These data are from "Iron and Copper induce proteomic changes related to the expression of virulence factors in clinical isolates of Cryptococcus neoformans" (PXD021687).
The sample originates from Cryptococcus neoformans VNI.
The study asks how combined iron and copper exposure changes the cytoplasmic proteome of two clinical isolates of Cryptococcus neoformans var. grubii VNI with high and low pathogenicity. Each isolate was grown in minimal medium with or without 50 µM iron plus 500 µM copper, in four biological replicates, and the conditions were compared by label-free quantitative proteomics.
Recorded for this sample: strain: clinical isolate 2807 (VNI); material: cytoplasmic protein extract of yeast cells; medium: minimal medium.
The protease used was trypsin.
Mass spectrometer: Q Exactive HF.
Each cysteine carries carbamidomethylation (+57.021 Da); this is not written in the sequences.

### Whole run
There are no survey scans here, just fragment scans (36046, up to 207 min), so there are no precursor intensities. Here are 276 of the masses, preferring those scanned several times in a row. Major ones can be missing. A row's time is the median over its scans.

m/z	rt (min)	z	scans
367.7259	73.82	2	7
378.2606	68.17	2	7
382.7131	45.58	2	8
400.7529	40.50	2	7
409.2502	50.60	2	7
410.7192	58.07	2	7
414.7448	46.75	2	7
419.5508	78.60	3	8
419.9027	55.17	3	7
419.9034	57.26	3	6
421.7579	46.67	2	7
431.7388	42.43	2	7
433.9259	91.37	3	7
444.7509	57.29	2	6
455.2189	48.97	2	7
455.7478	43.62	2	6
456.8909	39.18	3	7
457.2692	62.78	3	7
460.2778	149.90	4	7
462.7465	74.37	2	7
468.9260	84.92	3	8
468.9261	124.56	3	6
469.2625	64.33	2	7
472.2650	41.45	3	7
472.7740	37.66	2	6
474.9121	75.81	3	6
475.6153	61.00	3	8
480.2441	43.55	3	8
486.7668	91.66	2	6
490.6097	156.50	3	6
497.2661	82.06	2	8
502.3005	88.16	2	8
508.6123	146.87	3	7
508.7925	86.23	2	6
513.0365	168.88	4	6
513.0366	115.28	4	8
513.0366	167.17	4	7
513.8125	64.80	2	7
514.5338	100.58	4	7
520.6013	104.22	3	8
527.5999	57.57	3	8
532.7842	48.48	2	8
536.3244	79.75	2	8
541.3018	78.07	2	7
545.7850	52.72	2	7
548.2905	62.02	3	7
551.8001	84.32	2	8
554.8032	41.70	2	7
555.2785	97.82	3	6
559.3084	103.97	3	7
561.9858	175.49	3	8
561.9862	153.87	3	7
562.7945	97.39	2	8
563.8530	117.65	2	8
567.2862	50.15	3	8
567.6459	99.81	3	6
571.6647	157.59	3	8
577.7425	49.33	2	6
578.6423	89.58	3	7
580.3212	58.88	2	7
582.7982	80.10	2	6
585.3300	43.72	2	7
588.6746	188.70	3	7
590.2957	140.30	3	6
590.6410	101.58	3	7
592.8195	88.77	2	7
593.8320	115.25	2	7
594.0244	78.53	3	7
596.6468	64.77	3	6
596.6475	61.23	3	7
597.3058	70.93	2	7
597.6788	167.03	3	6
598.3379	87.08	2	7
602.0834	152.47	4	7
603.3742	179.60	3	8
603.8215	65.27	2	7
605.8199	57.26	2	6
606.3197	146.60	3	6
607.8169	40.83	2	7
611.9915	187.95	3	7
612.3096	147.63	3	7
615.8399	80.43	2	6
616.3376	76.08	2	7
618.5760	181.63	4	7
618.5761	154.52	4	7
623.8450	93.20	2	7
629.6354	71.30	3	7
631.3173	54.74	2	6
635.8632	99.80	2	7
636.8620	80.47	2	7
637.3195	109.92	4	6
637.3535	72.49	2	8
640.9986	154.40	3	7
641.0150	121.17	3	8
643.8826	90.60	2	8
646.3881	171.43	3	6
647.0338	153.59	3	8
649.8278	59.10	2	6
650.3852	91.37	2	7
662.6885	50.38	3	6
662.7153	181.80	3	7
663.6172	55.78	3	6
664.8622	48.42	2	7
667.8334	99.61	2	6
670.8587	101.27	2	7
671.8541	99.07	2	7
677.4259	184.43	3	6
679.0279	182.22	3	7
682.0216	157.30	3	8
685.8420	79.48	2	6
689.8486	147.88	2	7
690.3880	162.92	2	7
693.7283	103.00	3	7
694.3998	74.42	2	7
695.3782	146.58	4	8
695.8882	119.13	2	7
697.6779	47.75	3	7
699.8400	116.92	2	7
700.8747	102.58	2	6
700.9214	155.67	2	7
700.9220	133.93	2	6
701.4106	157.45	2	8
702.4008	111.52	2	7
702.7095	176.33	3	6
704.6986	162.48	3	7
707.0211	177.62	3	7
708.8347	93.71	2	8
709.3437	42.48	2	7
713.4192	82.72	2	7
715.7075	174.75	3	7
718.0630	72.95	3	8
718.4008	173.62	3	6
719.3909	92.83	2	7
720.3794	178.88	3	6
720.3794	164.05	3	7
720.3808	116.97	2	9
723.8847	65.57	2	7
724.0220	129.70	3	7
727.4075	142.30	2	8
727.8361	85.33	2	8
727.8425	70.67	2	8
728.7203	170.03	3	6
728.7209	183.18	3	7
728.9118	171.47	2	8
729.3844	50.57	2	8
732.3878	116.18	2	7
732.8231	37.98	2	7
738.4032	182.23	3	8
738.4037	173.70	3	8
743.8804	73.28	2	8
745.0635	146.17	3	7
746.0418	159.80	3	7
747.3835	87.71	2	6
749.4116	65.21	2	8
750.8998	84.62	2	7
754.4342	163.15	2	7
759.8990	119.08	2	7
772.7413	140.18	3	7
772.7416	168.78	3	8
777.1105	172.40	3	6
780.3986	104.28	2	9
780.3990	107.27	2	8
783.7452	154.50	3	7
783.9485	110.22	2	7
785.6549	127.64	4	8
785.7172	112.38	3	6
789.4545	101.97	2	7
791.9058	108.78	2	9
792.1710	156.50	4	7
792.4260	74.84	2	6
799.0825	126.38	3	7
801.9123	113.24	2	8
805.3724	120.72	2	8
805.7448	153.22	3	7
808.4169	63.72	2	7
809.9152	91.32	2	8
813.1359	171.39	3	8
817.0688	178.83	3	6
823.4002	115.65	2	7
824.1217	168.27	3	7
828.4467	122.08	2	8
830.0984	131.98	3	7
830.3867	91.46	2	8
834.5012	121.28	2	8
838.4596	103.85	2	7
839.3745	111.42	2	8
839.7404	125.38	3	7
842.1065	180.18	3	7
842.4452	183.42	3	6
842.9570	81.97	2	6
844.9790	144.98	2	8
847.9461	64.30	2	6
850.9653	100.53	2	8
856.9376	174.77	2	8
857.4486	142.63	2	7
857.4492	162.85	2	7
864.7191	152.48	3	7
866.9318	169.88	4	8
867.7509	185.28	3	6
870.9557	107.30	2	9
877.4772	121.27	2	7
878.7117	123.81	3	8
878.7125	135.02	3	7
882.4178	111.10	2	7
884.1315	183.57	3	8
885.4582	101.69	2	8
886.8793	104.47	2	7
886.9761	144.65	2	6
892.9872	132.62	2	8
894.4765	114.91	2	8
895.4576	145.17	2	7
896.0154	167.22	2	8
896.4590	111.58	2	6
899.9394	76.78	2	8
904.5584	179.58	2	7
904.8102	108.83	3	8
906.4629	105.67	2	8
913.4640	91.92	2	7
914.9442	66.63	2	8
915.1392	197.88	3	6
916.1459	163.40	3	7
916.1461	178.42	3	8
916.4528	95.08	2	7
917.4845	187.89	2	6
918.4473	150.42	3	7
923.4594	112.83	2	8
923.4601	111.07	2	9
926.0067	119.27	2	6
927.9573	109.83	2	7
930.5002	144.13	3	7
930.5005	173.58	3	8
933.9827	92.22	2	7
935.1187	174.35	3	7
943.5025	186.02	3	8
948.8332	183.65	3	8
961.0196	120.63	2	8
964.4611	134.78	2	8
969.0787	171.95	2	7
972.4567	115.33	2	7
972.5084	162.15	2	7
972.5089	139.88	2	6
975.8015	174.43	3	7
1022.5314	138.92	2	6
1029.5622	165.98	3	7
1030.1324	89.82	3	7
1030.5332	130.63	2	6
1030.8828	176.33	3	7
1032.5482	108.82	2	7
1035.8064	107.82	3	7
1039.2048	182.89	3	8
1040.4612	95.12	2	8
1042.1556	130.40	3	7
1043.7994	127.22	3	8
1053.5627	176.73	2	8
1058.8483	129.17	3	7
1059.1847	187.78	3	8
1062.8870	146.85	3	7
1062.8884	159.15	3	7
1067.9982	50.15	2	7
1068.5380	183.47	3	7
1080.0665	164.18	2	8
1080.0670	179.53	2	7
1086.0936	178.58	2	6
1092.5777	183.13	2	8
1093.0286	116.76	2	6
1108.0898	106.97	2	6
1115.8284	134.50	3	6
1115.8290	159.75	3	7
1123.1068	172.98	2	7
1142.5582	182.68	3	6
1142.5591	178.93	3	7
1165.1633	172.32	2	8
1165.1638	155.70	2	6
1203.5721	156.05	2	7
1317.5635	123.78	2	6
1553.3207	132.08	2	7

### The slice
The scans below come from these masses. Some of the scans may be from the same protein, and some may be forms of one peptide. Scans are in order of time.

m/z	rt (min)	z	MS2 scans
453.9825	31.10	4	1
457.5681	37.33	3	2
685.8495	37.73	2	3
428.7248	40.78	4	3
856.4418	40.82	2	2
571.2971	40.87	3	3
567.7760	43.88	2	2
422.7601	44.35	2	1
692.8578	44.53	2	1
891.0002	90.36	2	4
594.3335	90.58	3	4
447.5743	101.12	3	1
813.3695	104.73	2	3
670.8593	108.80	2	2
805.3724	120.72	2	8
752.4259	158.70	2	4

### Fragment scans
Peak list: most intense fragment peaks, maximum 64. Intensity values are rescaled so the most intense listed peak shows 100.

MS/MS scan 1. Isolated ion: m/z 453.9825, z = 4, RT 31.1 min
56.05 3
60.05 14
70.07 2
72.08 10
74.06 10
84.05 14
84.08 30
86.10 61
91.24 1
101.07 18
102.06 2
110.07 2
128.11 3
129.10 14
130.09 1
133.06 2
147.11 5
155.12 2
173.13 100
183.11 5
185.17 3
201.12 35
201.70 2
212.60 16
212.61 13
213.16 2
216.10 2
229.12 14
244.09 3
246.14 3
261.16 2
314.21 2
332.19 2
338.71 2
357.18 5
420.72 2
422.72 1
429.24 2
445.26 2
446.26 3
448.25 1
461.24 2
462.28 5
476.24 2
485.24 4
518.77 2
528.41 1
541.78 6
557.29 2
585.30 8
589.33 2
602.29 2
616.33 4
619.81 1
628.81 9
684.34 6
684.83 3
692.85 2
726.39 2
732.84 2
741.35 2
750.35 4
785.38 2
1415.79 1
Peptide candidates:
#1 TVLDQSSLENHKEAGGK - 0.99
From: Ribosomal protein (CNAG_02144, J9VQI1)
Annotated peaks: imm(S) (60.05), imm(V) (72.08), y1++ (74.06), imm(E-H2O) (84.05), imm(K-NH3) (84.08), imm(L/I) (86.10), imm(Q) (101.07), imm(E) (102.06), imm(H) (110.07), y1-H2O (129.10), y1-NH3 (130.09), y1 (147.11), a2 (173.13), b2-H2O (183.11), int VL-CO (185.17), b2 (201.12), int VL (213.16), int QS (216.10), int LD (229.12), int DQ (244.09), y3 (261.16), b3 (314.21), y4 (332.19), int LDQ (357.18), y8++ (420.72), b4 (429.24), y5 (461.24), y9-H2O++ (476.24), y9++ (485.24), y10++ (541.78), b5 (557.29), y11++ (585.30), y6 (589.33), y12-H2O++ (619.81), y12++ (628.81), y13++ (692.85), y7 (726.39), y14-H2O++ (741.35), y14++ (750.35)

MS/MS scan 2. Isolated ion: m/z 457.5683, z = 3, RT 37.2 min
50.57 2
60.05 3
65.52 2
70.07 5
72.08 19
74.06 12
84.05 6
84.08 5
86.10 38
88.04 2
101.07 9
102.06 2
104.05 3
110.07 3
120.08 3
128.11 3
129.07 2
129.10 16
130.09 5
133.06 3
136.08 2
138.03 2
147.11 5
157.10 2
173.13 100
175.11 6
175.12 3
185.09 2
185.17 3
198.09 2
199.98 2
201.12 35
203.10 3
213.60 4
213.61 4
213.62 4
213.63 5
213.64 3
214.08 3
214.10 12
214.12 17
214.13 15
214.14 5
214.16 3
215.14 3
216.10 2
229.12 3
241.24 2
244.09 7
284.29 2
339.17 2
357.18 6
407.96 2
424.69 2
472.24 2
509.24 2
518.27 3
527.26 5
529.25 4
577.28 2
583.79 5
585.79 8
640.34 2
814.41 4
Compared with scan 1, this peptide measures about 442.22 Da lighter. Recurring here: that scan's b2, y1 and y1++. Shifted by that mass, divided by the ion's charge: scan 1's y14++ to 529.25 (y9++ here).
Peptide candidates:
#1 TVLDQSSLENHK - 0.99
From: Ribosomal protein (CNAG_02144, J9VQI1)
Annotated peaks: imm(S) (60.05), imm(V) (72.08), y1++ (74.06), imm(E-H2O) (84.05), imm(K-NH3) (84.08), imm(L/I) (86.10), imm(D) (88.04), imm(Q) (101.07), imm(E) (102.06), imm(H) (110.07), y1-H2O (129.10), y1-NH3 (130.09), y1 (147.11), a2 (173.13), int QS-H2O (198.09), b2 (201.12), int QS (216.10), int LD (229.12), int DQ (244.09), int LDQ (357.18), y4-H2O (509.24), y4 (527.26), y9++ (529.25), y10-NH3++ (577.28), y10++ (585.79), y5 (640.34), y7 (814.41)

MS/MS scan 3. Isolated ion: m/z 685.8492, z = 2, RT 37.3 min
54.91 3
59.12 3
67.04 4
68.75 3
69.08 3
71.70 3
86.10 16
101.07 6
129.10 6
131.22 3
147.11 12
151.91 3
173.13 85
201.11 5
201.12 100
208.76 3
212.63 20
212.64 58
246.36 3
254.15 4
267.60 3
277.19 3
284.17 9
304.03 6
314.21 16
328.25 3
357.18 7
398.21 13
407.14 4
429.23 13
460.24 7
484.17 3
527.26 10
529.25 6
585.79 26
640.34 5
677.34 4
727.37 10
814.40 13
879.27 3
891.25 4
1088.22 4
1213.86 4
The same neutral mass as scan 2, in a different charge state and at about the same time. Recurring here: that scan's b2, y1, y4, y5, y7, y9++ and y10++.
Peptide candidates:
#1 TVLDQSSLENHK - 0.99
From: Ribosomal protein (CNAG_02144, J9VQI1)
Annotated peaks: imm(L/I) (86.10), imm(Q) (101.07), y1-H2O (129.10), y1 (147.11), a2 (173.13), b2 (201.12), y2 (284.17), b3 (314.21), int LDQ (357.18), y3 (398.21), b4 (429.23), y4 (527.26), y9++ (529.25), y10++ (585.79), y5 (640.34), prec-NH3++ (677.34), y6 (727.37), y7 (814.40)

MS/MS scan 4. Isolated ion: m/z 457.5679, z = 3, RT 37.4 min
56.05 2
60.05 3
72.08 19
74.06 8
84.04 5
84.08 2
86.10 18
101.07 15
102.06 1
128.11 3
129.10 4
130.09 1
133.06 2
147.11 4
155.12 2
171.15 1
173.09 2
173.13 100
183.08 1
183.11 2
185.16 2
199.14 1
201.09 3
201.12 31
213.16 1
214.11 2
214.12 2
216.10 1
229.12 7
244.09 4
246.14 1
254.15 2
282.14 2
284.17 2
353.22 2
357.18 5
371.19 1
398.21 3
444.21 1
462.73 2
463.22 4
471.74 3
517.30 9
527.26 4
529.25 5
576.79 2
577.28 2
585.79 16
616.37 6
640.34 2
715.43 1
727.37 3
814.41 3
The same precursor as scan 2 and at about the same time. Recurring here: that scan's b2, y1, y1++, y4, y5, y7, y9++ and y10++.
Peptide candidates:
#1 TVLDQSSLENHK - 0.99
From: Ribosomal protein (CNAG_02144, J9VQI1)
Annotated peaks: imm(S) (60.05), imm(V) (72.08), y1++ (74.06), imm(E-H2O) (84.04), imm(K-NH3) (84.08), imm(L/I) (86.10), imm(Q) (101.07), imm(E) (102.06), y1-H2O (129.10), y1-NH3 (130.09), y1 (147.11), a2 (173.13), b2-H2O (183.11), int VL-CO (185.16), b2 (201.12), int VL (213.16), int QS (216.10), int LD (229.12), int DQ (244.09), y2 (284.17), int LDQ (357.18), y3 (398.21), int LDQS (444.21), y8-H2O++ (462.73), y8-NH3++ (463.22), y8++ (471.74), y4 (527.26), y9++ (529.25), y10-H2O++ (576.79), y10-NH3++ (577.28), y10++ (585.79), y5 (640.34), y6 (727.37), y7 (814.41)

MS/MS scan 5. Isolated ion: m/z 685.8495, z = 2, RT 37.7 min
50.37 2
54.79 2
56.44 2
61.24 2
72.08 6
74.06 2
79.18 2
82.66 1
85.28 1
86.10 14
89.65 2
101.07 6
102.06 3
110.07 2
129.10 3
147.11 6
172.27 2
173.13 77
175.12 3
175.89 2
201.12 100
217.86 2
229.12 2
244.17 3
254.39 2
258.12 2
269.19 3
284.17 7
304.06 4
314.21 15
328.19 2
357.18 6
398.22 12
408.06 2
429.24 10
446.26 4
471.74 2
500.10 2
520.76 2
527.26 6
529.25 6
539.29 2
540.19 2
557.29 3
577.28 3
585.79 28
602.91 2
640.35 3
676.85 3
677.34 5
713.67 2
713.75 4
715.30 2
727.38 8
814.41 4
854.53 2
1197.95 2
The same precursor as scan 3 and at about the same time. Recurring here: scan 3's y2, y3, y4, y5, y6, y7, y9++ and y10++.
Peptide candidates:
#1 TVLDQSSLENHK - 0.99
From: Ribosomal protein (CNAG_02144, J9VQI1)
Annotated peaks: imm(V) (72.08), a1 (74.06), imm(L/I) (86.10), imm(Q) (101.07), imm(E) (102.06), imm(H) (110.07), y1-H2O (129.10), y1 (147.11), a2 (173.13), b2 (201.12), int LD (229.12), y2 (284.17), b3 (314.21), int VLD (328.19), int LDQ (357.18), y3 (398.22), b4 (429.24), y8++ (471.74), y4 (527.26), y9++ (529.25), b5-H2O (539.29), b5 (557.29), y10-NH3++ (577.28), y10++ (585.79), y5 (640.35), prec-H2O++ (676.85), prec-NH3++ (677.34), y6 (727.38), y7 (814.41)

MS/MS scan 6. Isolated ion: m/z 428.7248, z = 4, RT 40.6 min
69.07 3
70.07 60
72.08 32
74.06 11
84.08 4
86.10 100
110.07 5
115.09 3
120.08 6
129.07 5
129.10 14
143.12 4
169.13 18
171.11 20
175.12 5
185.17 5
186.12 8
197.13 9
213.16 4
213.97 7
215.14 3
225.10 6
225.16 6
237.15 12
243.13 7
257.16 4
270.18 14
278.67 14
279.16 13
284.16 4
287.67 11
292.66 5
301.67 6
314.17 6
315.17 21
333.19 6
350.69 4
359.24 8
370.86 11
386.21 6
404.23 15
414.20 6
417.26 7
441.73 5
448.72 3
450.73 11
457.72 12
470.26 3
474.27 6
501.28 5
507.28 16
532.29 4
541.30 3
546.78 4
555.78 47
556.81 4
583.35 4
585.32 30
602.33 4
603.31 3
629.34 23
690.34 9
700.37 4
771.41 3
Peptide candidates:
#1 AGKFPTPVSHSEDLAR - 0.99
From: Ribosomal protein (CNAG_02144, J9VQI1)
Annotated peaks: imm(P) (70.07), imm(V) (72.08), imm(T) (74.06), imm(K-NH3) (84.08), imm(L/I) (86.10), imm(H) (110.07), imm(F) (120.08), b2 (129.07), int PV-CO (169.13), y1 (175.12), int GK (186.12), int PV (197.13), int SH (225.10), b3 (257.16), int PVS (284.16), b6-H2O++ (292.66), b6++ (301.67), int GKF (333.19), y3 (359.24), y10+++ (370.86), b4 (404.23), y7++ (414.20), y8-H2O++ (448.72), y8++ (457.72), y4 (474.27), b5 (501.28), b11-NH3++ (546.78), y10++ (555.78), b6 (602.33), y5 (603.31), y6 (690.34)
Another precursor seems to contribute: IGVLEAAPDGGRK (3+), giving b2 (171.11), b3 (270.18), y4 (417.26), y5 (532.29), b6 (583.35), y6 (629.34), y7 (700.37), y8 (771.41)

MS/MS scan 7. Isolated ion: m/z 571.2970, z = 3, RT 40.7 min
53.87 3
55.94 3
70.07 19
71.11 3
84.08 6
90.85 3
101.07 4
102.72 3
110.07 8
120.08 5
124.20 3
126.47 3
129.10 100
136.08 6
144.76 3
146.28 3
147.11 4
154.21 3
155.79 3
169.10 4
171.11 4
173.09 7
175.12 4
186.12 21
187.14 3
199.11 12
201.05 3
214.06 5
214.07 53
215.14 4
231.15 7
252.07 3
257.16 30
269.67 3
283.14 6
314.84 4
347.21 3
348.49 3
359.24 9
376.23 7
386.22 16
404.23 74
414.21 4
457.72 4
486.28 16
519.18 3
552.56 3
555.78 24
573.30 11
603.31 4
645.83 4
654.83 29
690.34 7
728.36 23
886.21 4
The same neutral mass as scan 6, in a different charge state and at about the same time. The peaks in common include scan 6's b4, y1, y3, y5, y6, y7++, y8++ and y10++.
Peptide candidates:
#1 AGKFPTPVSHSEDLAR - 0.99
From: Ribosomal protein (CNAG_02144, J9VQI1)
Annotated peaks: imm(P) (70.07), imm(K-NH3) (84.08), a2 (101.07), imm(H) (110.07), imm(F) (120.08), int PT-CO (171.11), y1 (175.12), int GK (186.12), int PT (199.11), b3 (257.16), y3 (359.24), a4 (376.23), b4-H2O (386.22), b4 (404.23), y7++ (414.21), y8++ (457.72), y10++ (555.78), y5 (603.31), y12-H2O++ (645.83), y12++ (654.83), y6 (690.34), y13++ (728.36)

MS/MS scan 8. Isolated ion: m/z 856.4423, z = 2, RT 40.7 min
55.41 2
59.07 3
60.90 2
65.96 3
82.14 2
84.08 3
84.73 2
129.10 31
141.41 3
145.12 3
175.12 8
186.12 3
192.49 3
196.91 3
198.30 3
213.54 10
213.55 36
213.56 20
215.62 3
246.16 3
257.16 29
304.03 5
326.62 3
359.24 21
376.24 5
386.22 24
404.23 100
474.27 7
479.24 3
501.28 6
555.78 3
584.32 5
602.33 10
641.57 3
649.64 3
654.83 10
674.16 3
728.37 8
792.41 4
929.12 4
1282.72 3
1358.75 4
Same neutral mass as scan 6, in a different charge state and at about the same time. The peaks in common include that scan's b3, b4, b5, b6, y1, y3, y4 and y10++.
Peptide candidates:
#1 AGKFPTPVSHSEDLAR - 0.99
From: Ribosomal protein (CNAG_02144, J9VQI1)
Annotated peaks: imm(K-NH3) (84.08), y1 (175.12), int GK (186.12), y2 (246.16), b3 (257.16), y3 (359.24), a4 (376.24), b4-H2O (386.22), b4 (404.23), y4 (474.27), b5 (501.28), y10++ (555.78), b6-H2O (584.32), b6 (602.33), y12++ (654.83), y13++ (728.37), y14++ (792.41)

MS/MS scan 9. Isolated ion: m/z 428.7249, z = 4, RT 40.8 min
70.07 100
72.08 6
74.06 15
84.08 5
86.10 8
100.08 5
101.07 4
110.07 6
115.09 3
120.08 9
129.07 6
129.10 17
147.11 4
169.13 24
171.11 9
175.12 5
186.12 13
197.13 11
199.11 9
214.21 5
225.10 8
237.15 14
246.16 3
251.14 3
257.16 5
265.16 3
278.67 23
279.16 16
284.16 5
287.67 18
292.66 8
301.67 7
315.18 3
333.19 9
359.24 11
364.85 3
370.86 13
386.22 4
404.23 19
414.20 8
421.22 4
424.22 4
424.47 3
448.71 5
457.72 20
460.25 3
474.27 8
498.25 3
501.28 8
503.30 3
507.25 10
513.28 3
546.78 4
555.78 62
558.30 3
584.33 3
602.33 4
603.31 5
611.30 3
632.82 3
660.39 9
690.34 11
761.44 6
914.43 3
Same precursor as scan 6 and at about the same time. The peaks in common include scan 6's y3, y4, y5, y6, y7++, y8++, y10++ and y10+++.
Peptide candidates:
#1 AGKFPTPVSHSEDLAR - 0.99
From: Ribosomal protein (CNAG_02144, J9VQI1)
Annotated peaks: imm(P) (70.07), imm(V) (72.08), imm(T) (74.06), imm(K-NH3) (84.08), imm(L/I) (86.10), a2 (101.07), imm(H) (110.07), b3-H2O++ (120.08), b2 (129.07), int PV-CO (169.13), int PT-CO (171.11), y1 (175.12), int GK (186.12), int PV (197.13), int PT (199.11), int SH (225.10), y2 (246.16), b5++ (251.14), b3 (257.16), int PVS (284.16), b6-H2O++ (292.66), b6++ (301.67), int GKF (333.19), y3 (359.24), y10+++ (370.86), b4-H2O (386.22), b4 (404.23), y7++ (414.20), int PVSH (421.22), prec-H2O++++ (424.22), prec-NH3++++ (424.47), y8-H2O++ (448.71), y8++ (457.72), y4 (474.27), y9-H2O++ (498.25), b5 (501.28), y9++ (507.25), b11-NH3++ (546.78), y10++ (555.78), b6 (602.33), y5 (603.31), b12-NH3++ (611.30), y6 (690.34), y8 (914.43)

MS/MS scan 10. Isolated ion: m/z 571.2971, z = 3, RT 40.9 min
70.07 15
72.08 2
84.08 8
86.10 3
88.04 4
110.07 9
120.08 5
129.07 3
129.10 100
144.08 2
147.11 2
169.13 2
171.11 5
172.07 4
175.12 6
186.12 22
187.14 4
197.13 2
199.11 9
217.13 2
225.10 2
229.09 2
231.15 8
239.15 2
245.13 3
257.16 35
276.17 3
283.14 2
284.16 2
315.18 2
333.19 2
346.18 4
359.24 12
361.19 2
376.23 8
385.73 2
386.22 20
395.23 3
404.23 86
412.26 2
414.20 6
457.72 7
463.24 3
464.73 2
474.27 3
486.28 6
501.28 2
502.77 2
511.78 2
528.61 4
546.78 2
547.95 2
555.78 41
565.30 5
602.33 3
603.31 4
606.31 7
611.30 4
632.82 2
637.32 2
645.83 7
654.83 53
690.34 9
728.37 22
Same precursor as scan 7 and at about the same time. Shared peaks include scan 7's y3, y5, y6, y7++, y8++, y10++, y12++ and y13++.
Peptide candidates:
#1 AGKFPTPVSHSEDLAR - 0.99
From: Ribosomal protein (CNAG_02144, J9VQI1)
Annotated peaks: imm(P) (70.07), imm(V) (72.08), imm(K-NH3) (84.08), imm(L/I) (86.10), imm(D) (88.04), imm(H) (110.07), imm(F) (120.08), b2 (129.07), int PV-CO (169.13), int PT-CO (171.11), y1 (175.12), int GK (186.12), int PV (197.13), int PT (199.11), int FP-CO (217.13), int SH (225.10), b3-H2O (239.15), int FP (245.13), b3 (257.16), int KF (276.17), int PVS (284.16), int GKF (333.19), int FPT (346.18), y3 (359.24), a4 (376.23), b4-H2O (386.22), int PTPV (395.23), b4 (404.23), y7++ (414.20), y8++ (457.72), y4 (474.27), b5 (501.28), b10-H2O++ (502.77), b10++ (511.78), y14+++ (528.61), b11-NH3++ (546.78), y10++ (555.78), prec-H2O+++ (565.30), b6 (602.33), y5 (603.31), y11++ (606.31), b12-NH3++ (611.30), y12-H2O++ (645.83), y12++ (654.83), y6 (690.34), y13++ (728.37)

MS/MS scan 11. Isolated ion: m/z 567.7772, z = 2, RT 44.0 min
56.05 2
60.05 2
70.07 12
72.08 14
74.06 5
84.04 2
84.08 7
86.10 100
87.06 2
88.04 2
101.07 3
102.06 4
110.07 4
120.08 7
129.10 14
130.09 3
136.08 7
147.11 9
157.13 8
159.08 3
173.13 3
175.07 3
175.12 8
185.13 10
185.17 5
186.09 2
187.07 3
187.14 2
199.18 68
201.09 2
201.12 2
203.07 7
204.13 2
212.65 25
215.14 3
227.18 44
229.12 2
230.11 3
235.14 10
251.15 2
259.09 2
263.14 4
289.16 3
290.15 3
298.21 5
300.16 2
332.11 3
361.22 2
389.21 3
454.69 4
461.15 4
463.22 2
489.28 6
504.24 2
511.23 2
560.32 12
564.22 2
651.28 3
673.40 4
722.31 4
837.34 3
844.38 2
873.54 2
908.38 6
Peptide candidates:
#1 ILADAM(ox)DVDR - 0.99
From: Ribosomal protein (CNAG_02144, J9VQI1)
Annotated peaks: imm(V) (72.08), imm(L/I) (86.10), imm(D) (88.04), int LA-CO (157.13), int AD-CO (159.08), y1 (175.12), int LA (185.13), int AD (187.07), a2 (199.18), b2 (227.18), y2 (290.15), b3 (298.21), int LAD (300.16), y3 (389.21), y8++ (454.69), y4 (504.24), y5 (651.28), y6 (722.31), y7 (837.34), y8-CH4SO (844.38), y8 (908.38)

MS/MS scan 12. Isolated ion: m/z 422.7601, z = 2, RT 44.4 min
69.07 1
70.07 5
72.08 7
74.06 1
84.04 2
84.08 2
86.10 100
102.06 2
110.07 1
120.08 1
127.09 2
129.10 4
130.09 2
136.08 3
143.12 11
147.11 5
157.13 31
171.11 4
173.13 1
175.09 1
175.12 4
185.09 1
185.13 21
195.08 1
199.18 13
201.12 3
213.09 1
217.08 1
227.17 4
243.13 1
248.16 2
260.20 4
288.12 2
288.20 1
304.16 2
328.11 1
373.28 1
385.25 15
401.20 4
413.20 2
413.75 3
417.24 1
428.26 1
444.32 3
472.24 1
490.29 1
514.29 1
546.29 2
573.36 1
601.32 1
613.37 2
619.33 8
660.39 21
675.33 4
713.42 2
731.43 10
Peptide candidates:
#1 LASEALIK - 0.99
From: Ribosomal protein (CNAG_02144, J9VQI1)
Annotated peaks: imm(E-H2O) (84.04), imm(K-NH3) (84.08), imm(L/I) (86.10), imm(E) (102.06), y1-H2O (129.10), y1-NH3 (130.09), y1 (147.11), a2 (157.13), b2 (185.13), int LI-CO (199.18), int SE (217.08), int LI (227.17), y2 (260.20), int ASE (288.12), y3 (373.28), b4 (401.20), prec-H2O++ (413.75), y4 (444.32), b5 (472.24), y5 (573.36), y6 (660.39), y7-H2O (713.42), y7 (731.43)

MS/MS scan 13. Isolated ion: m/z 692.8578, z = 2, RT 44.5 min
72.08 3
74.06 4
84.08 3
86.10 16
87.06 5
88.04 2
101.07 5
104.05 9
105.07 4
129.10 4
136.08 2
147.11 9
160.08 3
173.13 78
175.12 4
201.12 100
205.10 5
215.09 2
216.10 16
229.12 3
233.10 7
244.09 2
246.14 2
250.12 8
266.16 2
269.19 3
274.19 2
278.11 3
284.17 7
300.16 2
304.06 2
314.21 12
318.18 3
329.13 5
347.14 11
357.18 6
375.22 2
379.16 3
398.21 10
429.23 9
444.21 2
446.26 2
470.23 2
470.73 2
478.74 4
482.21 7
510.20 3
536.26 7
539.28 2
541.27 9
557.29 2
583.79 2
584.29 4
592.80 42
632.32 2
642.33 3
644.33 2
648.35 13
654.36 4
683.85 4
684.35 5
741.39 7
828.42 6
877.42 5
Against scan 5, this peptide measures about 14.02 Da heavier. Shared peaks include scan 5's b2, b3, b4, b5, y1, y2 and y3. Moved by the same mass, divided by the ion's charge: scan 5's y4 to 541.27, y5 to 654.36, y6 to 741.39, y7 to 828.42, y8++ to 478.74.
Peptide candidates:
#1 TVLDQSSLE(me)NHK - 0.90
From: Ribosomal protein (CNAG_02144, J9VQI1)
Annotated peaks: imm(V) (72.08), a1 (74.06), imm(K-NH3) (84.08), imm(L/I) (86.10), imm(N) (87.06), imm(D) (88.04), imm(Q) (101.07), y1-H2O (129.10), y1 (147.11), a2 (173.13), b2 (201.12), int QS (216.10), int LD (229.12), int DQ (244.09), y2-H2O (266.16), y2 (284.17), b3 (314.21), int LDQ (357.18), y3 (398.21), b4 (429.23), int LDQS (444.21), y8-NH3++ (470.23), y8-NH3++ M+1 (470.73), y8++ (478.74), y9++ (536.26), b5-H2O (539.28), y4 (541.27), b5 (557.29), y10-H2O++ (583.79), y10-NH3++ (584.29), y10++ (592.80), y11++ (642.33), b6 (644.33), y5 (654.36), prec-H2O++ (683.85), prec-H2O++ M+1 (684.35), y6 (741.39), y7 (828.42)

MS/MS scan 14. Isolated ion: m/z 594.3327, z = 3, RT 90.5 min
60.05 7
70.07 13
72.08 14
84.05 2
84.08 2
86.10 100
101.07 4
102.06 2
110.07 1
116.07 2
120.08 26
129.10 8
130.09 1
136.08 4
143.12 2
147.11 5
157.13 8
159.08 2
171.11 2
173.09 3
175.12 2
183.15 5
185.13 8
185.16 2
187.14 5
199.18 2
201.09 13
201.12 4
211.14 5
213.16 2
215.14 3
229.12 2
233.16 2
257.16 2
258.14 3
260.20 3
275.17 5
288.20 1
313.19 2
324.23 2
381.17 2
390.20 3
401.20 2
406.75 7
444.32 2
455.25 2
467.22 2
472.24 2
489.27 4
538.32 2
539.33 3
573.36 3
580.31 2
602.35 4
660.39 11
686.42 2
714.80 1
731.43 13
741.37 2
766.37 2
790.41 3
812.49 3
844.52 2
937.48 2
Against scan 12, the neutral mass is about 936.47 Da heavier. The peaks in common include that scan's b2, y1, y2, y4, y5, y6 and y7.
Peptide candidates:
#1 LAQKYDAFLASEALIK - 0.99
From: Ribosomal protein (CNAG_02144, J9VQI1)
Annotated peaks: imm(S) (60.05), imm(E-H2O) (84.05), imm(K-NH3) (84.08), imm(L/I) (86.10), imm(Q) (101.07), imm(E) (102.06), imm(F) (120.08), y1-H2O (129.10), y1-NH3 (130.09), imm(Y) (136.08), y1 (147.11), a2 (157.13), int AS (159.08), int EA-CO (173.09), b2 (185.13), y3++ (187.14), int EA (201.09), int QK (257.16), y2 (260.20), b3 (313.19), int LASE (401.20), y4 (444.32), y5 (573.36), y6 (660.39), y7 (731.43), b7 (790.41), y8 (844.52), b8 (937.48)

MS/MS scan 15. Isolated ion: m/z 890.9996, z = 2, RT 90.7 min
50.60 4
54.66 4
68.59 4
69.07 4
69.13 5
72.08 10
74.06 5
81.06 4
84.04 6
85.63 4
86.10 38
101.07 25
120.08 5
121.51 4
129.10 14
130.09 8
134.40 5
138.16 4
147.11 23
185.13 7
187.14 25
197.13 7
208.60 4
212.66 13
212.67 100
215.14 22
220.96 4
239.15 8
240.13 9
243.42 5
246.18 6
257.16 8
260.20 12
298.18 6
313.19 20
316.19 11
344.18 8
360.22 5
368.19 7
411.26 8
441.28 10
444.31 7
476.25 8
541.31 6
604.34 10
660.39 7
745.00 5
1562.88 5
The same neutral mass as scan 14, at another charge and at about the same time. Shared peaks include that scan's b2, b3, y1, y2, y4 and y6.
Peptide candidates:
#1 LAQKYDAFLASEALIK - 0.99
From: Ribosomal protein (CNAG_02144, J9VQI1)
Annotated peaks: imm(E-H2O) (84.04), imm(L/I) (86.10), imm(Q) (101.07), imm(F) (120.08), y1-H2O (129.10), y1-NH3 (130.09), y1 (147.11), b2 (185.13), y2 (260.20), b3 (313.19), b4 (441.28), y4 (444.31), b5 (604.34), y6 (660.39)

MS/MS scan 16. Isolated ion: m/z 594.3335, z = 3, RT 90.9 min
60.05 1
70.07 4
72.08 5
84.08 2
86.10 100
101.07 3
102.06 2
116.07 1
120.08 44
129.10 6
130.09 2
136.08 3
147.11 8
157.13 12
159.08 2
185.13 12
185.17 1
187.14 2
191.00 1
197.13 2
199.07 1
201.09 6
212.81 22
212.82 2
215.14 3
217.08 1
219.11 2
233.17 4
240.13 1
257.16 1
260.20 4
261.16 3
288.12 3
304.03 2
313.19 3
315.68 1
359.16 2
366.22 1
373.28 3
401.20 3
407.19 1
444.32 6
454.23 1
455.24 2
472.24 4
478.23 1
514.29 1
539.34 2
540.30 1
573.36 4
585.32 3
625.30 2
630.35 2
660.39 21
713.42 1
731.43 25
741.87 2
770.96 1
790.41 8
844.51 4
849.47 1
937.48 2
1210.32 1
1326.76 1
The same precursor as scan 14 and at about the same time. The peaks in common include scan 14's y1, y2, y3++, y4, y5, y6, y7 and y8.
Peptide candidates:
#1 LAQKYDAFLASEALIK - 0.99
From: Ribosomal protein (CNAG_02144, J9VQI1)
Annotated peaks: imm(S) (60.05), imm(K-NH3) (84.08), imm(L/I) (86.10), imm(Q) (101.07), imm(E) (102.06), imm(F) (120.08), y1-H2O (129.10), y1-NH3 (130.09), imm(Y) (136.08), y1 (147.11), a2 (157.13), int AS (159.08), b2 (185.13), y3++ (187.14), int SE-H2O (199.07), int EA (201.09), int SE (217.08), int AF (219.11), int FL-CO (233.17), int QK (257.16), y2 (260.20), int FL (261.16), int ASE (288.12), b3 (313.19), int ASEA (359.16), y7++ (366.22), y3 (373.28), int LASE (401.20), int KYD (407.19), y4 (444.32), int KYDA (478.23), y5 (573.36), y6 (660.39), y7-H2O (713.42), y7 (731.43), b7 (790.41), y8 (844.51), b8 (937.48)

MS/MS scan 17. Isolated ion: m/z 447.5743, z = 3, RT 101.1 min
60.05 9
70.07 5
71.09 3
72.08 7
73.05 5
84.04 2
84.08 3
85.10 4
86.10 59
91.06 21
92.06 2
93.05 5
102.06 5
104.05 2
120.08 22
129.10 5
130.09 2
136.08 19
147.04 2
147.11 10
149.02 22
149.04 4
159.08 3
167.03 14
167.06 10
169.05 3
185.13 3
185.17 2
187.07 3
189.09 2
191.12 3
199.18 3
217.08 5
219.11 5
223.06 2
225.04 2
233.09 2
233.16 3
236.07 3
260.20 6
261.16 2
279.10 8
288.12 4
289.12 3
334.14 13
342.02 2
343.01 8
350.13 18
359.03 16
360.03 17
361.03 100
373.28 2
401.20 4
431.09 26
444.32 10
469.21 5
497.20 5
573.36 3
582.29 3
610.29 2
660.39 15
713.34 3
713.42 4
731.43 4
Compared with scan 14, the neutral mass is about 440.28 Da lighter. Recurring here: scan 14's y1, y2, y4, y5, y6 and y7. Moved by the same mass: that scan's b7 to 350.13 (b3 here), b8 to 497.20 (b4 here).
Peptide candidates:
#1 YDAFLASEALIK - 0.99
From: Ribosomal protein (CNAG_02144, J9VQI1)
Annotated peaks: imm(S) (60.05), imm(E-H2O) (84.04), imm(K-NH3) (84.08), imm(L/I) (86.10), imm(E) (102.06), imm(F) (120.08), y1-H2O (129.10), y1-NH3 (130.09), imm(Y) (136.08), y1 (147.11), y2 (260.20), b2 (279.10), int ASE (288.12), int DAF (334.14), b3 (350.13), y3 (373.28), int LASE (401.20), y4 (444.32), a4 (469.21), b4 (497.20), y5 (573.36), a5 (582.29), b5 (610.29), y6 (660.39), y7-H2O (713.42), y7 (731.43)

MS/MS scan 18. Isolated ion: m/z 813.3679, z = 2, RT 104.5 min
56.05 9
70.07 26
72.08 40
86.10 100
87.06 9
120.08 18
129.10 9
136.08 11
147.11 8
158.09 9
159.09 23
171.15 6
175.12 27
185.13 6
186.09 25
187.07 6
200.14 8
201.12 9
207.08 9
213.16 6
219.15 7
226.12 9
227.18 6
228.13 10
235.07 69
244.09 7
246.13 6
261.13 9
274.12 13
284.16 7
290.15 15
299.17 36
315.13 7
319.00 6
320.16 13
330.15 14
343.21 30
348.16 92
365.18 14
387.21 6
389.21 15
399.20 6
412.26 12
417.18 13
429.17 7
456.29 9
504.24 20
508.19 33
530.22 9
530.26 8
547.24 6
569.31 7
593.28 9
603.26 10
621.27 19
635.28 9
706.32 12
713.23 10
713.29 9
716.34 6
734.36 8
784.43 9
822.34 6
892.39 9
Against scan 11, the neutral mass is about 491.18 Da heavier. Shared peaks include scan 11's y1, y2, y3 and y4.
Peptide candidates:
#1 M(ox)SLCILADAMDVDR - 0.99
From: Ribosomal protein (CNAG_02144, J9VQI1)
Annotated peaks: imm(V) (72.08), imm(L/I) (86.10), y1-NH3 (158.09), y1 (175.12), int LA (185.13), int AD (187.07), int SL (201.12), a2 (207.08), int IL (227.18), b2 (235.07), int LC-CO (246.13), int LC (274.12), b3-CH4SO (284.16), y2 (290.15), a3 (320.16), b3-H2O (330.15), b3 (348.16), int LCI (387.21), y3 (389.21), int AMDV (417.18), y4 (504.24), b4 (508.19), a5 (593.28), b5-H2O (603.26), b5 (621.27), y5 (635.28), y6 (706.32), b6-H2O (716.34), b6 (734.36), y8 (892.39)

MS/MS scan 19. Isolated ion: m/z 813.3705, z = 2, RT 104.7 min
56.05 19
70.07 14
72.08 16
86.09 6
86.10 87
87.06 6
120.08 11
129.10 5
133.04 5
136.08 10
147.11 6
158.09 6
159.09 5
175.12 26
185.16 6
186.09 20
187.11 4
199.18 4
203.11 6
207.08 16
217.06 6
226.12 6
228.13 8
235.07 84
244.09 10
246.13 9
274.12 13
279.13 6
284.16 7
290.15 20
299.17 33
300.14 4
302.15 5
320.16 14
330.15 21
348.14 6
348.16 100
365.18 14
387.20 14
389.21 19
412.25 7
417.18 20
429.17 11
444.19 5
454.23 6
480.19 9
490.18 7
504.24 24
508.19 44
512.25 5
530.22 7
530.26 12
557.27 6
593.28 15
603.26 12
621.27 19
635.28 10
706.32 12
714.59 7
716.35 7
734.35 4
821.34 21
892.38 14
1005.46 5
The same precursor as scan 18 and at about the same time. Shared peaks include scan 18's b6, y1, y2, y3, y4, y5, y6 and y8.
Peptide candidates:
#1 M(ox)SLCILADAMDVDR - 0.99
From: Ribosomal protein (CNAG_02144, J9VQI1)
Annotated peaks: imm(V) (72.08), imm(L/I) (86.10), imm(C(cam)) (133.04), y1-NH3 (158.09), y1 (175.12), a2 (207.08), b2-H2O (217.06), b2 (235.07), int LC-CO (246.13), int LC (274.12), b3-CH4SO (284.16), y2 (290.15), a3 (320.16), b3-H2O (330.15), b3 (348.16), int LCI (387.20), y3 (389.21), int AMDV (417.18), b4-CH4SO (444.19), a4 (480.19), b4-H2O (490.18), y4 (504.24), b4 (508.19), b5-CH4SO (557.27), a5 (593.28), b5-H2O (603.26), b5 (621.27), y5 (635.28), y6 (706.32), b6-H2O (716.35), b6 (734.35), y7 (821.34), y8 (892.38), y9 (1005.46)

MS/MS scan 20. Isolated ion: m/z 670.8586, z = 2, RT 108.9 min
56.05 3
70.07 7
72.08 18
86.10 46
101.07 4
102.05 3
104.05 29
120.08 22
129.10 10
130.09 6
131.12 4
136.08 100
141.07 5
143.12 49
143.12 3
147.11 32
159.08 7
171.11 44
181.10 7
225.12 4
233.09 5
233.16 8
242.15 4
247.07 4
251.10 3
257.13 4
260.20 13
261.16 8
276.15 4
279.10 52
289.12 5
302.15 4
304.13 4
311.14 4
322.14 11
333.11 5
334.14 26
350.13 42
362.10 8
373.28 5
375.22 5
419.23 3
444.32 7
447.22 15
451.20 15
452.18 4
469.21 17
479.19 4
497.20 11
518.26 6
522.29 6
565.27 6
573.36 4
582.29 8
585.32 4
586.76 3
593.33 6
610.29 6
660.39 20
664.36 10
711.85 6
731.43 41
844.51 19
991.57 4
The same neutral mass as scan 17, at another charge, but 8 min later. Shared peaks include that scan's b5, y1, y2, y3, y4, y5, y6 and y7.
Peptide candidates:
#1 YDAFLASEALIK - 0.99
From: Ribosomal protein (CNAG_02144, J9VQI1)
Annotated peaks: imm(L/I) (86.10), imm(E) (102.05), imm(F) (120.08), y1-H2O (129.10), y1-NH3 (130.09), imm(Y) (136.08), int AS-H2O (141.07), y1 (147.11), int AS (159.08), int FL-CO (233.16), a2 (251.10), y2 (260.20), int FL (261.16), b2 (279.10), a3 (322.14), int DAF (334.14), b3 (350.13), y3 (373.28), int FLAS (419.23), y4 (444.32), int DAFL (447.22), a4 (469.21), b4-H2O (479.19), b4 (497.20), y5 (573.36), a5 (582.29), b5 (610.29), y6 (660.39), y7 (731.43), y8 (844.51), y9 (991.57)
Another precursor seems to contribute: AVMDDFAAFVEK (2+), giving b2 (171.11), y2 (276.15), b3 (302.15), y3 (375.22), y4 (522.29), y5 (593.33), y6 (664.36)

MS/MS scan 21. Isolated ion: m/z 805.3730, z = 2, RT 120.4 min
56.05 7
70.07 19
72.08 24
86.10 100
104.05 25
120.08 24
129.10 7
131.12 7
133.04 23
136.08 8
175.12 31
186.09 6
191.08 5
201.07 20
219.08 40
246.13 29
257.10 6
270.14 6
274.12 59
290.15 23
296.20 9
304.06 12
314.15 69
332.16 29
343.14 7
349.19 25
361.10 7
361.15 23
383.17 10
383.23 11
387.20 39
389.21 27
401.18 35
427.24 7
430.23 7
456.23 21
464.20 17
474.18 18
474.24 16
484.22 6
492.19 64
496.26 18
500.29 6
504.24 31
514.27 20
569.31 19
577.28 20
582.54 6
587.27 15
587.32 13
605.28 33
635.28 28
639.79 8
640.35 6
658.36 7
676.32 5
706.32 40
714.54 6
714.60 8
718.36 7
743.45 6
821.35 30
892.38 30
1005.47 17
Relative to scan 18, this peptide measures about 15.99 Da lighter. Shared peaks include that scan's y1, y2, y3, y4, y5, y6 and y8. Moved by the same mass: scan 18's b2 to 219.08, b3 to 332.16, b4 to 492.19, b5 to 605.28, b6 to 718.36.
Peptide candidates:
#1 MSLCILADAMDVDR - 0.99
From: Ribosomal protein (CNAG_02144, J9VQI1)
Annotated peaks: imm(V) (72.08), imm(L/I) (86.10), imm(M) (104.05), imm(C(cam)) (133.04), y1 (175.12), a2 (191.08), b2-H2O (201.07), b2 (219.08), int LC-CO (246.13), int LC (274.12), y2 (290.15), b3-H2O (314.15), b3 (332.16), int SLC-H2O (343.14), int SLC (361.15), int LCI (387.20), y3 (389.21), a4 (464.20), b4-H2O (474.18), int SLCI (474.24), b4 (492.19), int LCIL (500.29), y4 (504.24), a5 (577.28), b5-H2O (587.27), b5 (605.28), y5 (635.28), y11++ (639.79), y6 (706.32), b6 (718.36), y7 (821.35), y8 (892.38), y9 (1005.47)

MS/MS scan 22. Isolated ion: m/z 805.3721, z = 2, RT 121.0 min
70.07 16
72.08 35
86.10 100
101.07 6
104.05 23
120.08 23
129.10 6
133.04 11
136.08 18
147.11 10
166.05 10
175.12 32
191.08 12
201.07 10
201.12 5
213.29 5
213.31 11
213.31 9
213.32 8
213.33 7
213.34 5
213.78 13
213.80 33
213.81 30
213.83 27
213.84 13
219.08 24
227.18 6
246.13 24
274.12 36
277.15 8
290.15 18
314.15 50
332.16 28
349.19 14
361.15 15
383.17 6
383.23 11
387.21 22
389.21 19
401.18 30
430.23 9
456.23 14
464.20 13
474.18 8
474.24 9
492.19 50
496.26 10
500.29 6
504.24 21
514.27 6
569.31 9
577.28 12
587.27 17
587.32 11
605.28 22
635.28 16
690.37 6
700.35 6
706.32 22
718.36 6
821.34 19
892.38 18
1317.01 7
The same precursor as scan 21. Shared peaks include scan 21's y1, y2, y3, y4, y5, y6, y7 and y8.
Peptide candidates:
#1 MSLCILADAMDVDR - 0.99
From: Ribosomal protein (CNAG_02144, J9VQI1)
Annotated peaks: imm(V) (72.08), imm(L/I) (86.10), imm(M) (104.05), imm(C(cam)) (133.04), y1 (175.12), a2 (191.08), b2-H2O (201.07), int SL (201.12), b2 (219.08), int IL (227.18), int LC-CO (246.13), int LC (274.12), y2 (290.15), b3-H2O (314.15), b3 (332.16), int SLC (361.15), int LCI (387.21), y3 (389.21), a4 (464.20), b4-H2O (474.18), int SLCI (474.24), b4 (492.19), int LCIL (500.29), y4 (504.24), a5 (577.28), b5-H2O (587.27), b5 (605.28), y5 (635.28), a6 (690.37), b6-H2O (700.35), y6 (706.32), b6 (718.36), y7 (821.34), y8 (892.38)

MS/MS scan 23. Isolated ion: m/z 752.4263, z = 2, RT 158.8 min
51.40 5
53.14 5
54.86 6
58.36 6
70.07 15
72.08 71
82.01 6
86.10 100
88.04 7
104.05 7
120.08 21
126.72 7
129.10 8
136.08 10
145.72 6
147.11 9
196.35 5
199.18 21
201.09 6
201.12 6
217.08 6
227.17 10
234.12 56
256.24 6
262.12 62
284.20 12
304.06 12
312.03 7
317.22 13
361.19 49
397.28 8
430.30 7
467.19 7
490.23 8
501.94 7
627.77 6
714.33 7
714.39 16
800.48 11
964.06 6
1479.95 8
Peptide candidates:
#1 NFVETIELQIGLK - 0.99
From: Ribosomal protein (CNAG_02144, J9VQI1)
Annotated peaks: imm(V) (72.08), imm(L/I) (86.10), imm(F) (120.08), y1-H2O (129.10), y1 (147.11), a2 (234.12), b2 (262.12), int IGL (284.20), y3 (317.22), b3 (361.19), y4 (430.30), b4 (490.23), y7 (800.48)

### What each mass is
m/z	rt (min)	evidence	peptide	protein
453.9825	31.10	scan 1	TVLDQSSLENHKEAGGK	Ribosomal protein (J9VQI1)
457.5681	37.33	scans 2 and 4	TVLDQSSLENHK	Ribosomal protein (J9VQI1)
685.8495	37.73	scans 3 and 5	TVLDQSSLENHK	Ribosomal protein (J9VQI1)
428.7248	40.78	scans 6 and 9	AGKFPTPVSHSEDLAR	Ribosomal protein (J9VQI1)
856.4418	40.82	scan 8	AGKFPTPVSHSEDLAR	Ribosomal protein (J9VQI1)
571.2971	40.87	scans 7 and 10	AGKFPTPVSHSEDLAR	Ribosomal protein (J9VQI1)
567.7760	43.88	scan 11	ILADAM(ox)DVDR	Ribosomal protein (J9VQI1)
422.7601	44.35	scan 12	LASEALIK	Ribosomal protein (J9VQI1)
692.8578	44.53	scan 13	TVLDQSSLE(me)NHK	Ribosomal protein (J9VQI1)
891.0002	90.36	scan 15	LAQKYDAFLASEALIK	Ribosomal protein (J9VQI1)
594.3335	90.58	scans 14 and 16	LAQKYDAFLASEALIK	Ribosomal protein (J9VQI1)
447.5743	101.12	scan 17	YDAFLASEALIK	Ribosomal protein (J9VQI1)
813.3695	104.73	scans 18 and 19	M(ox)SLCILADAMDVDR	Ribosomal protein (J9VQI1)
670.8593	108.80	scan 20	YDAFLASEALIK	Ribosomal protein (J9VQI1)
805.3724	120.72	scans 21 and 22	MSLCILADAMDVDR	Ribosomal protein (J9VQI1)
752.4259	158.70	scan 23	NFVETIELQIGLK	Ribosomal protein (J9VQI1)

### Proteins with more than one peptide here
- Scans 1, 2, 3, 4, 5, 6, 7, 8, 9, 10, 11, 12, 13, 14, 15, 16, 17, 18, 19, 20, 21, 22 and 23: 9 peptides of Ribosomal protein (CNAG_02144, J9VQI1). These scans cover residues 15-31, 34-46, 70-83, 112-127 and 140-155 of its 226 residues.